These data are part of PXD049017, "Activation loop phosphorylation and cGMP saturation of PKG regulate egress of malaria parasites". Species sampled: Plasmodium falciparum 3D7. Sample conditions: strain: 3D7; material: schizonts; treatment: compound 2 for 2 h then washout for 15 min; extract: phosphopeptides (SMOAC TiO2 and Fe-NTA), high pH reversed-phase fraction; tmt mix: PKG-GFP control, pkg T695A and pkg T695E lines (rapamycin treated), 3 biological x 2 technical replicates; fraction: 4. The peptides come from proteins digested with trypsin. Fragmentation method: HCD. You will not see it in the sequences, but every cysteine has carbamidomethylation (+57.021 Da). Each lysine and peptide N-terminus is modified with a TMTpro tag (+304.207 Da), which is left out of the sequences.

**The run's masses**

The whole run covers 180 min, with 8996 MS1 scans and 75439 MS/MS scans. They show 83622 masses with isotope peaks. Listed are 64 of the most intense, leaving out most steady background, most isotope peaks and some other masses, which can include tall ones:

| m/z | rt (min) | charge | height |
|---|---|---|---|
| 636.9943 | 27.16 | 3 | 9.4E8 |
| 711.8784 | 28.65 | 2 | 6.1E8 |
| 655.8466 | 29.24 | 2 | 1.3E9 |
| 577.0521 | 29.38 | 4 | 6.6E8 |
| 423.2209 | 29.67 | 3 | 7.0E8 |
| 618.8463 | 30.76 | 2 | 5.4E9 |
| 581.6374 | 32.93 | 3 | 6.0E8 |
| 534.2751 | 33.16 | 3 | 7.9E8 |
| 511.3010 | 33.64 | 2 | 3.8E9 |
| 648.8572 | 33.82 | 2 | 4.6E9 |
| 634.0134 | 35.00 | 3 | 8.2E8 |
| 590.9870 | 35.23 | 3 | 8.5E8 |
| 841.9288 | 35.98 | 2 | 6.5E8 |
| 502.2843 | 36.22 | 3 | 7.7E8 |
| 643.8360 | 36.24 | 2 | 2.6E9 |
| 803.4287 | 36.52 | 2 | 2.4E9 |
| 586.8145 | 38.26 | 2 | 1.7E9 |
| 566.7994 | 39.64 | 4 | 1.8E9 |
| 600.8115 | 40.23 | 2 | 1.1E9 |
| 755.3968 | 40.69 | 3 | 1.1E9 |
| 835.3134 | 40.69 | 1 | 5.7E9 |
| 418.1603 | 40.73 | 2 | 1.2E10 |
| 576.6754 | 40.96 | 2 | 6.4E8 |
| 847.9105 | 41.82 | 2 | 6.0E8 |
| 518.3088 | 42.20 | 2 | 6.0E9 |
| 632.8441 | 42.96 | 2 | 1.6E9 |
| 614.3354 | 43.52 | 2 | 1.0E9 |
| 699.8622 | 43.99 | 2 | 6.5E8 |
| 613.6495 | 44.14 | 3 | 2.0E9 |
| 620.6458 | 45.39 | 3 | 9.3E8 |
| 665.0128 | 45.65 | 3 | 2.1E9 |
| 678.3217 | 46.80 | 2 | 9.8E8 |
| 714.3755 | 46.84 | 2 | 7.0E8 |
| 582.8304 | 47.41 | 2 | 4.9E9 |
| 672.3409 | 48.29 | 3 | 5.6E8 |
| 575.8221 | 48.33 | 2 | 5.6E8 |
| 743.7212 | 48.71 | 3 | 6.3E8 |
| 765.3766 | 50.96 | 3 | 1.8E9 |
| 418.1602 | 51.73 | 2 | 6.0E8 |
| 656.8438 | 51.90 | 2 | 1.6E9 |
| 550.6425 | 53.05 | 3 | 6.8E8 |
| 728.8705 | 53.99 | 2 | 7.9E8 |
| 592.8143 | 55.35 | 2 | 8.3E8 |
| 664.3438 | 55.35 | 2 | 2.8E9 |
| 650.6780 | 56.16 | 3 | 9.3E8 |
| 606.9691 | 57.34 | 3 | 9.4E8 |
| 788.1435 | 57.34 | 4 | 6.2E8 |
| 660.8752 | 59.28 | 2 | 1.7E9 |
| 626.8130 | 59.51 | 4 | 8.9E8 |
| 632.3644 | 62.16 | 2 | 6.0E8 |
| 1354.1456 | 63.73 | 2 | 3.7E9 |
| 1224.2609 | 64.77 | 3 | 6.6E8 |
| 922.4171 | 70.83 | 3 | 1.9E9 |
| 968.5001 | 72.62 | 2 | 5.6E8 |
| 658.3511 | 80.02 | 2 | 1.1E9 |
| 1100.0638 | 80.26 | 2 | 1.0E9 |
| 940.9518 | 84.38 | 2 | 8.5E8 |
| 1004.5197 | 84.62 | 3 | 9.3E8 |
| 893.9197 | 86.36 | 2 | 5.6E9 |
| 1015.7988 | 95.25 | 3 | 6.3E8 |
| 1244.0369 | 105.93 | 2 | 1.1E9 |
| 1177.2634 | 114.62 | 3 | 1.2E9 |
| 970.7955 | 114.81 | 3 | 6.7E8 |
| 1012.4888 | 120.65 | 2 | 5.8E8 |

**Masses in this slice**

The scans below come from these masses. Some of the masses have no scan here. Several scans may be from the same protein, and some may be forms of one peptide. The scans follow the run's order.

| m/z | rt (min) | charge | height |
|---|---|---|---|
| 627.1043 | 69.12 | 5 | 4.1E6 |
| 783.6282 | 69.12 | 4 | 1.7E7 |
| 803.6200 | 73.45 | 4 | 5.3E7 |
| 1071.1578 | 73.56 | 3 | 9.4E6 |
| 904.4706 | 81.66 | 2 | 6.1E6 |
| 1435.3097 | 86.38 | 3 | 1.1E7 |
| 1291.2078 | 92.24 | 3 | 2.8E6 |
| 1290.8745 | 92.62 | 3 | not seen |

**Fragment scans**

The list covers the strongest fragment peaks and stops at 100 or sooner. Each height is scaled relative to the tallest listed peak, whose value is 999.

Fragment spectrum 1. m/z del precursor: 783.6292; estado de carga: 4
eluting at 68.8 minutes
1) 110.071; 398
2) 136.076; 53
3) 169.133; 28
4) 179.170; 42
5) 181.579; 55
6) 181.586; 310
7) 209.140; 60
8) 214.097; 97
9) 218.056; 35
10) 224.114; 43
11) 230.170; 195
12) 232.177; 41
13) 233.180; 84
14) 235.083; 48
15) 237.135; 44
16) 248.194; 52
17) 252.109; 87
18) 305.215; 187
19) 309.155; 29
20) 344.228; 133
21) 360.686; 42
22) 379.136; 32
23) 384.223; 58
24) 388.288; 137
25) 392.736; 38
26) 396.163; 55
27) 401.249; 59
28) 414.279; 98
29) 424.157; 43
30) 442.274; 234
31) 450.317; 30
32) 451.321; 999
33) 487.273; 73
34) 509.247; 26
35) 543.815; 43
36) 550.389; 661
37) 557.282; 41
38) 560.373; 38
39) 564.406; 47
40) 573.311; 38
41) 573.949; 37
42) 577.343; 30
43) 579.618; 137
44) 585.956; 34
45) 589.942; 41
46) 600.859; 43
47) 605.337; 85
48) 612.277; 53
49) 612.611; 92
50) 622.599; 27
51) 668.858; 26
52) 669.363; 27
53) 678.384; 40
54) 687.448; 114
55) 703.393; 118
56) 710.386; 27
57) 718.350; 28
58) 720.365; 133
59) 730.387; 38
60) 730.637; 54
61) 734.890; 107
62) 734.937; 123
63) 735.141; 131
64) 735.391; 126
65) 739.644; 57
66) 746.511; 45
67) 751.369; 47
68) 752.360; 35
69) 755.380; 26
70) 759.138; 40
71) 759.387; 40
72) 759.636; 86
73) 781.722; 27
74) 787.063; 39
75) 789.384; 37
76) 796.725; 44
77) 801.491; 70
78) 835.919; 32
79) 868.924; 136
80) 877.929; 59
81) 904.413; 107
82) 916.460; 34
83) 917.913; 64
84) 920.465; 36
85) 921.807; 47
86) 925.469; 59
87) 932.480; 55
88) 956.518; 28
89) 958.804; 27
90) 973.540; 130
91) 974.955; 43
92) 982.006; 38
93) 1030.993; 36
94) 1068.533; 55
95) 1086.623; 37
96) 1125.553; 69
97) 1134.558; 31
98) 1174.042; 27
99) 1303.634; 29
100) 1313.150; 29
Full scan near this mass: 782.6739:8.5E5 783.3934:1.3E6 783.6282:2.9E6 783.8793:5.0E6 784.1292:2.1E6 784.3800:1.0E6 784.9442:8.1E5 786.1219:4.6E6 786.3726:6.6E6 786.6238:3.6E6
Best candidate: HYDS(ph)DKS(ph)SEDIIGDNHVK
Match probability: 85%
Alternatives: HYDS(ph)DKSS(ph)EDIIGDNHVK (confidence 15%)
Identified fragments, taking the likeliest candidate: y1 (451.321); y2 (550.389); y3 (687.448); y3++ (344.228); y4 (801.491); y4++ (401.249); y6 (973.540); y6++ (487.273); y7 (1086.623); y7++ (543.815); b1 (442.274); b2 (605.337); b3 (720.365); b3++ (360.686); y4-NH3++ (392.736); y6-NH3 (956.518); b4-H3PO4 (789.384); b5-H3PO4 (904.413); b6-H3PO4++ (668.858); b7-H3PO4++ (752.360); b10-H3PO4++ (917.913); b12-H3PO4++ (1030.993); b15-H3PO4++ (1174.042); a1 (414.279); a2 (577.343); precursor-H3PO4++++ (759.138); HV-CO internal (209.140); NH-CO internal (224.114); HV internal (237.135); NH internal (252.109); GDNH internal (424.157); imm. H (110.071); imm. Y (136.076); whole tag (305.215); b6-H3PO4++ isotope (669.363); precursor-H3PO4++++ isotope (759.387); precursor-H3PO4++++ 2nd isotope (759.636)

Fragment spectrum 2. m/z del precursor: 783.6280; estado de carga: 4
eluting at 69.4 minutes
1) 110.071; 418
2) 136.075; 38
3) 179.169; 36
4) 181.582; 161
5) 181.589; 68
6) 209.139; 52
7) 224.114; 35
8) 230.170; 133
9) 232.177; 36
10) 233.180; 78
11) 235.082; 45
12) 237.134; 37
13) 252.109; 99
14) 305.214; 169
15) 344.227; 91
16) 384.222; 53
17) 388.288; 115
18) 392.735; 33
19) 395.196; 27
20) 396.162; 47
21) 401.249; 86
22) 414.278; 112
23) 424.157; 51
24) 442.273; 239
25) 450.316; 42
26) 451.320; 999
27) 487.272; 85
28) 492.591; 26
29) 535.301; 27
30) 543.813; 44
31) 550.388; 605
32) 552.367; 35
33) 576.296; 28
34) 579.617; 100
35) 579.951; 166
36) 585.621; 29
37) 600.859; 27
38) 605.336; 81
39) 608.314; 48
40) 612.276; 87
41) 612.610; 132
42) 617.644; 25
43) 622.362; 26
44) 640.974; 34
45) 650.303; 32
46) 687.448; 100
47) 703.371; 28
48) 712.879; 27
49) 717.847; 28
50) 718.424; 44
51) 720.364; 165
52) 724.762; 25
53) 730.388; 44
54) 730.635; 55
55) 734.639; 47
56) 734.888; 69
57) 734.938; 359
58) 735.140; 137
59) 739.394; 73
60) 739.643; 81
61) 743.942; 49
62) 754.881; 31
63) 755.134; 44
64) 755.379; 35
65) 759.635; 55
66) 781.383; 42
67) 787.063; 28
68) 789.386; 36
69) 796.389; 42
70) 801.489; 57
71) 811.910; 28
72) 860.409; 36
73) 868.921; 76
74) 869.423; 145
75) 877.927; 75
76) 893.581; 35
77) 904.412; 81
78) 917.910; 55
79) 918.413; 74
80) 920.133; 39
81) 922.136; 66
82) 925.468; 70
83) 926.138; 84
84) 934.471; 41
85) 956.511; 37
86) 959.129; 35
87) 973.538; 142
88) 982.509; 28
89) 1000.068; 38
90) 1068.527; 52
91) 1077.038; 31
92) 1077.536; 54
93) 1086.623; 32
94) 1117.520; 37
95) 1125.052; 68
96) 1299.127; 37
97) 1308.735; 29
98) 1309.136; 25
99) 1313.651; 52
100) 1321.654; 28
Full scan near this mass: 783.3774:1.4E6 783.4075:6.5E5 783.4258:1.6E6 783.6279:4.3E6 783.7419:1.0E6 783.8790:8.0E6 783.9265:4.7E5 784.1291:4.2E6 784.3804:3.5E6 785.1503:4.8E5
Same precursor as scan 1. Recurring here: scan 1's y3, y3++, y4, y4++, y6, y6++, y7 and y7++.
Best candidate: HYDS(ph)DKS(ph)SEDIIGDNHVK
Match probability: 55%
Alternatives: HYDS(ph)DKSS(ph)EDIIGDNHVK (confidence 45%)
Identified fragments, taking the likeliest candidate: y1 (451.320); y2 (550.388); y3 (687.448); y3++ (344.227); y4 (801.489); y4++ (401.249); y6 (973.538); y6++ (487.272); y7 (1086.623); y7++ (543.813); b1 (442.273); b2 (605.336); b3 (720.364); b6++ (717.847); y4-NH3++ (392.735); y6-NH3 (956.511); y7-NH3++ (535.301); b4-H3PO4 (789.386); b4-H3PO4++ (395.196); b5-H3PO4 (904.412); b10-H3PO4++ (917.910); a1 (414.278); HV-CO internal (209.139); NH-CO internal (224.114); HV internal (237.134); NH internal (252.109); GDNH internal (424.157); imm. H (110.071); imm. Y (136.075); whole tag (305.214); b10-H3PO4++ isotope (918.413)

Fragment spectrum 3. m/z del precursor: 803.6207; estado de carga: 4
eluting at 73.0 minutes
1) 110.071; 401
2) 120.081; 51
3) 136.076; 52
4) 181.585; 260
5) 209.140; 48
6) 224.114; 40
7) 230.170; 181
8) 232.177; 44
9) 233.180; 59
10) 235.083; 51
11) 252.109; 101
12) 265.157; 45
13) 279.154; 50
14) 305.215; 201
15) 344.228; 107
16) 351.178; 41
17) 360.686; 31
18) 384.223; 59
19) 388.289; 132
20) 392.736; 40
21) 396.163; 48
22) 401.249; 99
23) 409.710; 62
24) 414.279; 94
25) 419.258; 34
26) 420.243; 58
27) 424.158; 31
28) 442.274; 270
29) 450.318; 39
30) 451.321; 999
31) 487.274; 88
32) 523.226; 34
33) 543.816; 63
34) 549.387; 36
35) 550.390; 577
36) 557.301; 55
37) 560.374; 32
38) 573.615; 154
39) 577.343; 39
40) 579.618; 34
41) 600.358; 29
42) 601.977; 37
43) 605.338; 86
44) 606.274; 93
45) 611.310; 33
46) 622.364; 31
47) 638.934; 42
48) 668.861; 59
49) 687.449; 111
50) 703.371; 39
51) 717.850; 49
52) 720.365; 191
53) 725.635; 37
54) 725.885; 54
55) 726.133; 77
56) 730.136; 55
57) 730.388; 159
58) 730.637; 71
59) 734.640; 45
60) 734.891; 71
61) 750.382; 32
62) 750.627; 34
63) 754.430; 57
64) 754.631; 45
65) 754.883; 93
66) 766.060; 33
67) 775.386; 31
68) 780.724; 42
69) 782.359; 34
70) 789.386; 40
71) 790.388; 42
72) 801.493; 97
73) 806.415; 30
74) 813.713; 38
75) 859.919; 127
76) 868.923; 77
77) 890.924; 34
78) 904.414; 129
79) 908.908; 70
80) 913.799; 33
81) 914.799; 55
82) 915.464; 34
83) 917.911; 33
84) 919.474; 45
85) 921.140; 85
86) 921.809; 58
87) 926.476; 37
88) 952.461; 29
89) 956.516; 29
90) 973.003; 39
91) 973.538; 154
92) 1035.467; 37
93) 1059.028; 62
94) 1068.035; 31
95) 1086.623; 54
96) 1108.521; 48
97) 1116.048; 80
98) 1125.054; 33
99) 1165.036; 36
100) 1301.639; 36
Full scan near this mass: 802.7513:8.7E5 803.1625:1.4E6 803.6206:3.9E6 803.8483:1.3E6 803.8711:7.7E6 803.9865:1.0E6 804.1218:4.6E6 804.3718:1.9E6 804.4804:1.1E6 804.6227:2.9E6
Relative to scan 1, the neutral mass is about 79.97 Da heavier. The peaks in common include scan 1's y3, y3++, y4, y4++, y6, y6++, y7 and y7++.
Best candidate: HYDS(ph)DKS(ph)S(ph)EDIIGDNHVK
Match probability: 98%
Identified fragments: y1 (451.321); y2 (550.390); y3 (687.449); y3++ (344.228); y4 (801.493); y4++ (401.249); y6 (973.538); y6++ (487.274); y7 (1086.623); y7++ (543.816); y8++ (600.358); b1 (442.274); b2 (605.338); b3 (720.365); b3++ (360.686); b6++ (717.850); y4-NH3++ (392.736); y6-NH3 (956.516); b4-H3PO4 (789.386); b5-H3PO4 (904.414); b6-H3PO4++ (668.861); a1 (414.279); a2 (577.343); NH-CO internal (224.114); NH internal (252.109); NHV internal (351.178); GDNH internal (424.158); imm. H (110.071); imm. Y (136.076); whole tag (305.215)

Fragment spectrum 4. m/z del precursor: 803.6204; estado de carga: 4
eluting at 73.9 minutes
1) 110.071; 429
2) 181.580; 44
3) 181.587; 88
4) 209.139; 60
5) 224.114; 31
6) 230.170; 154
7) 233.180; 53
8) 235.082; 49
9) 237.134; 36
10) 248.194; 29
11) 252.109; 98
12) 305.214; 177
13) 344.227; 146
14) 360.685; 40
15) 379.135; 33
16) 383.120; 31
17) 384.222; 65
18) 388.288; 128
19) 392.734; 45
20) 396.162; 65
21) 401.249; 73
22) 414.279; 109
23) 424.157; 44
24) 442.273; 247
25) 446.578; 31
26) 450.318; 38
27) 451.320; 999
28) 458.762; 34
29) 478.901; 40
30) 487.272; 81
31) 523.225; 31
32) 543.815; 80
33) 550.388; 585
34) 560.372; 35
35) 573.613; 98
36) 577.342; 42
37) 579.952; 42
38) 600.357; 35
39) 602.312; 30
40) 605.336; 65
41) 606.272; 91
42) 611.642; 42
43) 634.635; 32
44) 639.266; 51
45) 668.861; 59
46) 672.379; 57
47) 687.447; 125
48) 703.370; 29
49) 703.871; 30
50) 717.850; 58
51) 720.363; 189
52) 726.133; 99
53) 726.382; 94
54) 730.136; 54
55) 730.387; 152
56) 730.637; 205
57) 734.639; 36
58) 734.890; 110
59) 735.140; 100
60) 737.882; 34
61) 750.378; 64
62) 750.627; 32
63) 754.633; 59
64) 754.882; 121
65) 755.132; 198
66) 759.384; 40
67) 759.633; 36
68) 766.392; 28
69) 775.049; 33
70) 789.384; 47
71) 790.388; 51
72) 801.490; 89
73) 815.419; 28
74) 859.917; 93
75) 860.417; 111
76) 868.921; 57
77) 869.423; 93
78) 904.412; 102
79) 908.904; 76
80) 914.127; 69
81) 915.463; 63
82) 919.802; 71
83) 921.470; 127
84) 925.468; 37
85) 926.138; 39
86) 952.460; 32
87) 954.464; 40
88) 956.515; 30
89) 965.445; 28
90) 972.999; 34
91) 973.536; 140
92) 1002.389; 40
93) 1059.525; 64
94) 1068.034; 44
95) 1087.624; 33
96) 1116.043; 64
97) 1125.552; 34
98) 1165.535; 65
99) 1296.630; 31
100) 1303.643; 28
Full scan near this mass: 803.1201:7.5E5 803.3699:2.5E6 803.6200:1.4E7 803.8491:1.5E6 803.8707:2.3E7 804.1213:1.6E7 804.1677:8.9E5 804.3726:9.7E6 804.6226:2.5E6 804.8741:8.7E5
The same precursor as scan 3. Recurring here: that scan's y3, y3++, y4, y4++, y6, y6++, y7++ and y8++.
Best candidate: HYDS(ph)DKS(ph)S(ph)EDIIGDNHVK
Match probability: 99%
Identified fragments: y1 (451.320); y2 (550.388); y3 (687.447); y3++ (344.227); y4 (801.490); y4++ (401.249); y5++ (458.762); y6 (973.536); y6++ (487.272); y7++ (543.815); y8++ (600.357); b1 (442.273); b2 (605.336); b3 (720.363); b3++ (360.685); b5 (1002.389); b6++ (717.850); b6+++ (478.901); y4-NH3++ (392.734); y6-NH3 (956.515); b4-H3PO4 (789.384); b5-H3PO4 (904.412); b6-H3PO4++ (668.861); a1 (414.279); a2 (577.342); HV-CO internal (209.139); NH-CO internal (224.114); HV internal (237.134); NH internal (252.109); GDNH internal (424.157); imm. H (110.071); whole tag (305.214)

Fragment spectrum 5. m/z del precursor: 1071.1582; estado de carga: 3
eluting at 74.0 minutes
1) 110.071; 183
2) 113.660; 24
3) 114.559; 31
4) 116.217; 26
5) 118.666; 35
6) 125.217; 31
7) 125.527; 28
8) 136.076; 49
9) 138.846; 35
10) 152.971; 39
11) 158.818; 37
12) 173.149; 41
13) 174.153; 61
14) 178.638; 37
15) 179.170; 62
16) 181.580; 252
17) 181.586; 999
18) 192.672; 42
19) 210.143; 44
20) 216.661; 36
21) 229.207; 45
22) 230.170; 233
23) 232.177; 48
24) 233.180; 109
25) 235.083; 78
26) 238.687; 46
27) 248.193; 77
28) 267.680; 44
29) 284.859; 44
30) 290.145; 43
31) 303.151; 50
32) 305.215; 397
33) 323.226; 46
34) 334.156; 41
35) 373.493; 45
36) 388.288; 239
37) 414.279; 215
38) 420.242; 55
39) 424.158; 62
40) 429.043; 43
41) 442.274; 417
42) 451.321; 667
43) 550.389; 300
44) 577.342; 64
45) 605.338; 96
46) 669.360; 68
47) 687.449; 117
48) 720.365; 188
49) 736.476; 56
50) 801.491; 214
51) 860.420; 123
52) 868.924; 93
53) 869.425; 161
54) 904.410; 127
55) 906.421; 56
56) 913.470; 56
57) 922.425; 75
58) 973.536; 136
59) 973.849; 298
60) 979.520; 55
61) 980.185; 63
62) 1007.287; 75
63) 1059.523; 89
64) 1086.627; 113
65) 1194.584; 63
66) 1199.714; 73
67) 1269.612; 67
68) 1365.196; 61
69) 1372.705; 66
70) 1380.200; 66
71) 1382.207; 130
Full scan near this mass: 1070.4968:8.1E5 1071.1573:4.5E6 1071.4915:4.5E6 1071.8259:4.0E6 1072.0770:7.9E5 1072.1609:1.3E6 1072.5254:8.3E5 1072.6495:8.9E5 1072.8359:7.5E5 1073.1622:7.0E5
Same neutral mass as scan 4, at another charge and at about the same time. Shared peaks include scan 4's b1, b2, b3, y1, y2, y3, y4 and y6.
Best candidate: HYDS(ph)DKS(ph)S(ph)EDIIGDNHVK
Match probability: 70%
Identified fragments: y1 (451.321); y2 (550.389); y3 (687.449); y4 (801.491); y6 (973.536); y7 (1086.627); y8 (1199.714); b1 (442.274); b2 (605.338); b3 (720.365); b5-H3PO4 (904.410); a1 (414.279); a2 (577.342); GDNH internal (424.158); imm. H (110.071); imm. Y (136.076); whole tag (305.215)

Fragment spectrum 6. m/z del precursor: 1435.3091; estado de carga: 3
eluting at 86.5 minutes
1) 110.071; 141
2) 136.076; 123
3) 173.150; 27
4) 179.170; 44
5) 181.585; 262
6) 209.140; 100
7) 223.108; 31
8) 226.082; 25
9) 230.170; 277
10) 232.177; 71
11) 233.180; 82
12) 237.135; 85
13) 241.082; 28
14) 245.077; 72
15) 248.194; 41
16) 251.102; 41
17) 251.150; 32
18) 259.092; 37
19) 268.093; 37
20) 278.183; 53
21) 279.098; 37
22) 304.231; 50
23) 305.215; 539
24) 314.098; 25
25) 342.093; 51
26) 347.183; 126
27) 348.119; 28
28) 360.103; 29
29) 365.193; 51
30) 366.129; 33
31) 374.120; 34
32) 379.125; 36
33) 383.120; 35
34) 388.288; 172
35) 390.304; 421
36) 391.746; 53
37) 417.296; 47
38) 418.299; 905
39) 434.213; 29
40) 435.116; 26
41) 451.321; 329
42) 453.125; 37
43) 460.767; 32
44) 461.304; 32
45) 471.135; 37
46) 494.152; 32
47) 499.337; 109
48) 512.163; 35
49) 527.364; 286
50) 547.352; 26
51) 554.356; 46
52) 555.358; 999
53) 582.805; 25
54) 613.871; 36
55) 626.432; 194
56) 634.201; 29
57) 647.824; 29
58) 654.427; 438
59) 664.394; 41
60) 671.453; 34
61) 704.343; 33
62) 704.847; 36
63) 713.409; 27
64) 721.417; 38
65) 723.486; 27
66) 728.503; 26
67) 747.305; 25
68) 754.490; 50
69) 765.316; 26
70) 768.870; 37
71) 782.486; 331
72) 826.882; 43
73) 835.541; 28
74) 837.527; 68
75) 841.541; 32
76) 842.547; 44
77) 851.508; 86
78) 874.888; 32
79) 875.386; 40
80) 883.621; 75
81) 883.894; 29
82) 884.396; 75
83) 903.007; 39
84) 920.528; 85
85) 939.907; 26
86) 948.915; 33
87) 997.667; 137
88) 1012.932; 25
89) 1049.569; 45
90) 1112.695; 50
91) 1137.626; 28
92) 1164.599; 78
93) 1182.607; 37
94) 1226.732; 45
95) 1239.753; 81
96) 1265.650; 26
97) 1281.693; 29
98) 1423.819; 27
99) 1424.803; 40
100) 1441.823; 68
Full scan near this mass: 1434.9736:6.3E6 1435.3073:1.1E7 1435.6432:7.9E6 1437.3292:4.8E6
Best candidate: IHVQS(ph)SEDENEDDEEY(ph)DSYINTNDNKK selected as M+1
Match probability: 35%
Alternatives: IHVQSS(ph)EDENEDDEEY(ph)DSYINTNDNKK selected as M+1 (confidence 25%); IHVQS(ph)SEDENEDDEEYDS(ph)YINTNDNKK selected as M+1 (confidence 10%); IHVQSS(ph)EDENEDDEEYDS(ph)YINTNDNKK selected as M+1 (confidence 10%)
Identified fragments, taking the likeliest candidate: y1 (451.321); y2 (883.621); y3 (997.667); y3++ (499.337); y4 (1112.695); y5 (1226.732); y5++ (613.871); y6++ (664.394); y7 (1441.823); y7++ (721.417); y10++ (903.007); b1 (418.299); b2 (555.358); b2++ (278.183); b3 (654.427); b4 (782.486); b4++ (391.746); y7-H2O (1423.819); y7-NH3 (1424.803); b5-H3PO4 (851.508); b8-H3PO4 (1182.607); a1 (390.304); a2 (527.364); a3 (626.432); a4 (754.490); HV-CO internal (209.140); SY-CO internal (223.108); HV internal (237.135); EE-H2O internal (241.082); ED internal (245.077); SY internal (251.102); EE internal (259.092); EDD-H2O internal (342.093); DSY-H2O internal (348.119); EDD internal (360.103); HVQ internal (365.193); DSY internal (366.129); EDE internal (374.120); NK internal (547.352); imm. H (110.071); imm. Y (136.076); whole tag (305.215)

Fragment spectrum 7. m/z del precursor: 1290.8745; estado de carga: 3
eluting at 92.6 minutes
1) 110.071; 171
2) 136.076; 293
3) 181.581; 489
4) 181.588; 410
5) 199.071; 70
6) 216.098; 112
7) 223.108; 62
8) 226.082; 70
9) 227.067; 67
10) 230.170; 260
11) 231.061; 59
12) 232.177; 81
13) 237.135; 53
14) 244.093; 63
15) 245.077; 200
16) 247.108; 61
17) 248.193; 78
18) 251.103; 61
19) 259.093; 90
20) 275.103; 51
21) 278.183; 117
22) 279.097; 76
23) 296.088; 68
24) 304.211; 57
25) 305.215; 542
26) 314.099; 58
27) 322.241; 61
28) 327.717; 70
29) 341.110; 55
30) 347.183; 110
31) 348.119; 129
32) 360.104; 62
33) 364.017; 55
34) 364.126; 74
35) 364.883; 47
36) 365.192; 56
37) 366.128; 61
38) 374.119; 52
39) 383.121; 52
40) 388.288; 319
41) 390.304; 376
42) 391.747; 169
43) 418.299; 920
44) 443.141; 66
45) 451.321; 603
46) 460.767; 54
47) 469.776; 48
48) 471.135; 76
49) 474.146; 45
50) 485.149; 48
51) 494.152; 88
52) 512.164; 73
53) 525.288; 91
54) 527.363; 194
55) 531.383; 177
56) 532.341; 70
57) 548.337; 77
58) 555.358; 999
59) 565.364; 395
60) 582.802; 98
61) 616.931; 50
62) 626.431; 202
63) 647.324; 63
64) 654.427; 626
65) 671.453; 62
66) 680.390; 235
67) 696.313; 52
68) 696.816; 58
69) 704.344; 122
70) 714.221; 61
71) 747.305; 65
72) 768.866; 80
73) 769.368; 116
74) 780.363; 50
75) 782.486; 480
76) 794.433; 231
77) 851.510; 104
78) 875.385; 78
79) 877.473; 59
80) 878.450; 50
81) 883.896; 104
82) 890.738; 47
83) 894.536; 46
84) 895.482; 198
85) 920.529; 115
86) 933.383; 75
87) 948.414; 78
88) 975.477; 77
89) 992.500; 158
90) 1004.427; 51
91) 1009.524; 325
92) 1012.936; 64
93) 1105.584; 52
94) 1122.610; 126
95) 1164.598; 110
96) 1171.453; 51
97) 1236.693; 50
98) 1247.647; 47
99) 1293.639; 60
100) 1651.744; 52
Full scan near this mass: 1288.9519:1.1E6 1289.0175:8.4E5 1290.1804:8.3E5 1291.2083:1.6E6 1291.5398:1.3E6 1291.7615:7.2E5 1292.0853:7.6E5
Best candidate: IHVQS(ph)S(ph)EDENEDDEEYDSYINTNDNK
Match probability: 75%
Identified fragments: y1 (451.321); y2 (565.364); y3 (680.390); y4 (794.433); y5 (895.482); y6 (1009.524); y7 (1122.610); b1 (418.299); b2 (555.358); b2++ (278.183); b3 (654.427); b3++ (327.717); b4 (782.486); b4++ (391.747); y2-NH3 (548.337); y5-H2O (877.473); y5-NH3 (878.450); y6-NH3 (992.500); y7-NH3 (1105.584); b5-H3PO4 (851.510); b9-H3PO4++ (696.313); a1 (390.304); a2 (527.363); a3 (626.431); NT internal (216.098); SY-CO internal (223.108); EN-H2O internal (226.082); ED-H2O internal (227.067); DD internal (231.061); HV internal (237.135); EN internal (244.093); ED internal (245.077); SY internal (251.103); EE internal (259.093); YD internal (279.097); YDS-H2O internal (348.119); EDD internal (360.104); HVQ internal (365.192); YDS internal (366.128); EDE internal (374.119); NEDD internal (474.146); imm. H (110.071); imm. Y (136.076); whole tag (305.215); b9-H3PO4++ isotope (696.816)

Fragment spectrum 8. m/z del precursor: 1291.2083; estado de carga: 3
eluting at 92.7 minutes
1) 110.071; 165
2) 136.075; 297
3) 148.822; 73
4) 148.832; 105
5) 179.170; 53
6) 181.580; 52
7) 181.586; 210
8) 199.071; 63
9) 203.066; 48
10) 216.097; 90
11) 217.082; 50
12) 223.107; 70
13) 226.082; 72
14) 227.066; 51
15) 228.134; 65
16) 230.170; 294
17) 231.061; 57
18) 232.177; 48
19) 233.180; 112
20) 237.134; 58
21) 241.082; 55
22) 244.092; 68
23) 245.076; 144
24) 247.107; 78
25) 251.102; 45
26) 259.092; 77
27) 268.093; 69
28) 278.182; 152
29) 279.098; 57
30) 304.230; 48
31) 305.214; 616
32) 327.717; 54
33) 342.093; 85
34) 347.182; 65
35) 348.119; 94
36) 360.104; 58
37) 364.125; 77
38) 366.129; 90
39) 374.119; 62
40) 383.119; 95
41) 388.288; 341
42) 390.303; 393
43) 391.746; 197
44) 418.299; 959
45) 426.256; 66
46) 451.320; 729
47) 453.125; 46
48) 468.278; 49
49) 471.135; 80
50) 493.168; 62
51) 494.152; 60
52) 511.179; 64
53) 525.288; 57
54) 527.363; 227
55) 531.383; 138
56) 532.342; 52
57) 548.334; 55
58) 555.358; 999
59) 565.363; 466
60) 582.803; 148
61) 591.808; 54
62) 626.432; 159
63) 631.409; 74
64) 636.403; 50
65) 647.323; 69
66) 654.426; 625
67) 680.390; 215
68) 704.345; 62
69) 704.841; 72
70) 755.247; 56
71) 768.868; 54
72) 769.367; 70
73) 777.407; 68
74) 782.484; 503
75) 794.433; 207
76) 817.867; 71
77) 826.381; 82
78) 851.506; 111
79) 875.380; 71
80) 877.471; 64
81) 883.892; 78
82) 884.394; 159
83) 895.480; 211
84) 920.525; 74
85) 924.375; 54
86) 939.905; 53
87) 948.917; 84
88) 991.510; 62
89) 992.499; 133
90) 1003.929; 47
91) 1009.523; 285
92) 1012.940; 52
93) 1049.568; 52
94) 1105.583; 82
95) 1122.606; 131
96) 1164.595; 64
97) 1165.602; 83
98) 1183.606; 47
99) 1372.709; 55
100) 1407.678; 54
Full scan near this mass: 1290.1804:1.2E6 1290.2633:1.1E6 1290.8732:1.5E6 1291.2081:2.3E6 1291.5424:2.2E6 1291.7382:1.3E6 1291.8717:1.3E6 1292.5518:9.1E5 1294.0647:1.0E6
Best candidate: IHVQS(ph)S(ph)EDENEDDEEYDSYINTNDNK selected as M+1
Match probability: 50%
Alternatives: IHVQS(ph)SEDENEDDEEY(ph)DSYINTNDNK selected as M+1 (confidence 30%); IHVQSS(ph)EDENEDDEEY(ph)DSYINTNDNK selected as M+1 (confidence 5%); IHVQS(ph)SEDENEDDEEYDSY(ph)INTNDNK selected as M+1 (confidence 5%)
Identified fragments, taking the likeliest candidate: y1 (451.320); y2 (565.363); y3 (680.390); y4 (794.433); y5 (895.480); y6 (1009.523); y7 (1122.606); y9 (1372.709); b1 (418.299); b2 (555.358); b2++ (278.182); b3 (654.426); b3++ (327.717); b4 (782.484); b4++ (391.746); y2-NH3 (548.334); y4-NH3 (777.407); y5-H2O (877.471); y6-H2O (991.510); y6-NH3 (992.499); y7-NH3 (1105.583); b5-H3PO4 (851.506); b5-H3PO4++ (426.256); a1 (390.303); a2 (527.363); a3 (626.432); DS internal (203.066); NT internal (216.097); ED-CO internal (217.082); SY-CO internal (223.107); EN-H2O internal (226.082); ED-H2O internal (227.066); VQ internal (228.134); DD internal (231.061); HV internal (237.134); EE-H2O internal (241.082); EN internal (244.092); ED internal (245.076); SY internal (251.102); EE internal (259.092); YD internal (279.098); EDD-H2O internal (342.093); YDS-H2O internal (348.119); EDD internal (360.104); YDS internal (366.129); EDE internal (374.119); imm. H (110.071); imm. Y (136.075); whole tag (305.214)

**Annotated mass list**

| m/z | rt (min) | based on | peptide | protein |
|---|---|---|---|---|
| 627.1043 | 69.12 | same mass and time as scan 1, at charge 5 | HYDS(ph)DKS(ph)SEDIIGDNHVK (site uncertain) | Uncharacterized protein (C6KSU4) |
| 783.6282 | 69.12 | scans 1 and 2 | HYDS(ph)DKS(ph)SEDIIGDNHVK (site uncertain) | Uncharacterized protein (C6KSU4) |
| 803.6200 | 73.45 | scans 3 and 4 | HYDS(ph)DKS(ph)S(ph)EDIIGDNHVK | Uncharacterized protein (C6KSU4) |
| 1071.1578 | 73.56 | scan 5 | HYDS(ph)DKS(ph)S(ph)EDIIGDNHVK (uncertain) | Uncharacterized protein (C6KSU4), if the peptide is right |
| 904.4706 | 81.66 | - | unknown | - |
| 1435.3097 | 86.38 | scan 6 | IHVQS(ph)SEDENEDDEEY(ph)DSYINTNDNKK selected as M+1 (site uncertain) | Uncharacterized protein (C6KSU4) |
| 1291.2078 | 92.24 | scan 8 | IHVQS(ph)S(ph)EDENEDDEEYDSYINTNDNK selected as M+1 (site uncertain) | Uncharacterized protein (C6KSU4) |
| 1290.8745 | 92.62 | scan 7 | IHVQS(ph)S(ph)EDENEDDEEYDSYINTNDNK (uncertain) | Uncharacterized protein (C6KSU4), if the peptide is right |

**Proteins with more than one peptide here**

- Scans 1, 2, 3, 4, 6 and 8: 3 peptides of Uncharacterized protein (PF3D7_0609700, C6KSU4). These scans cover residues 209-235 and 1002-1019 of its 1901 residues. Scans 5 and 7 may belong here too.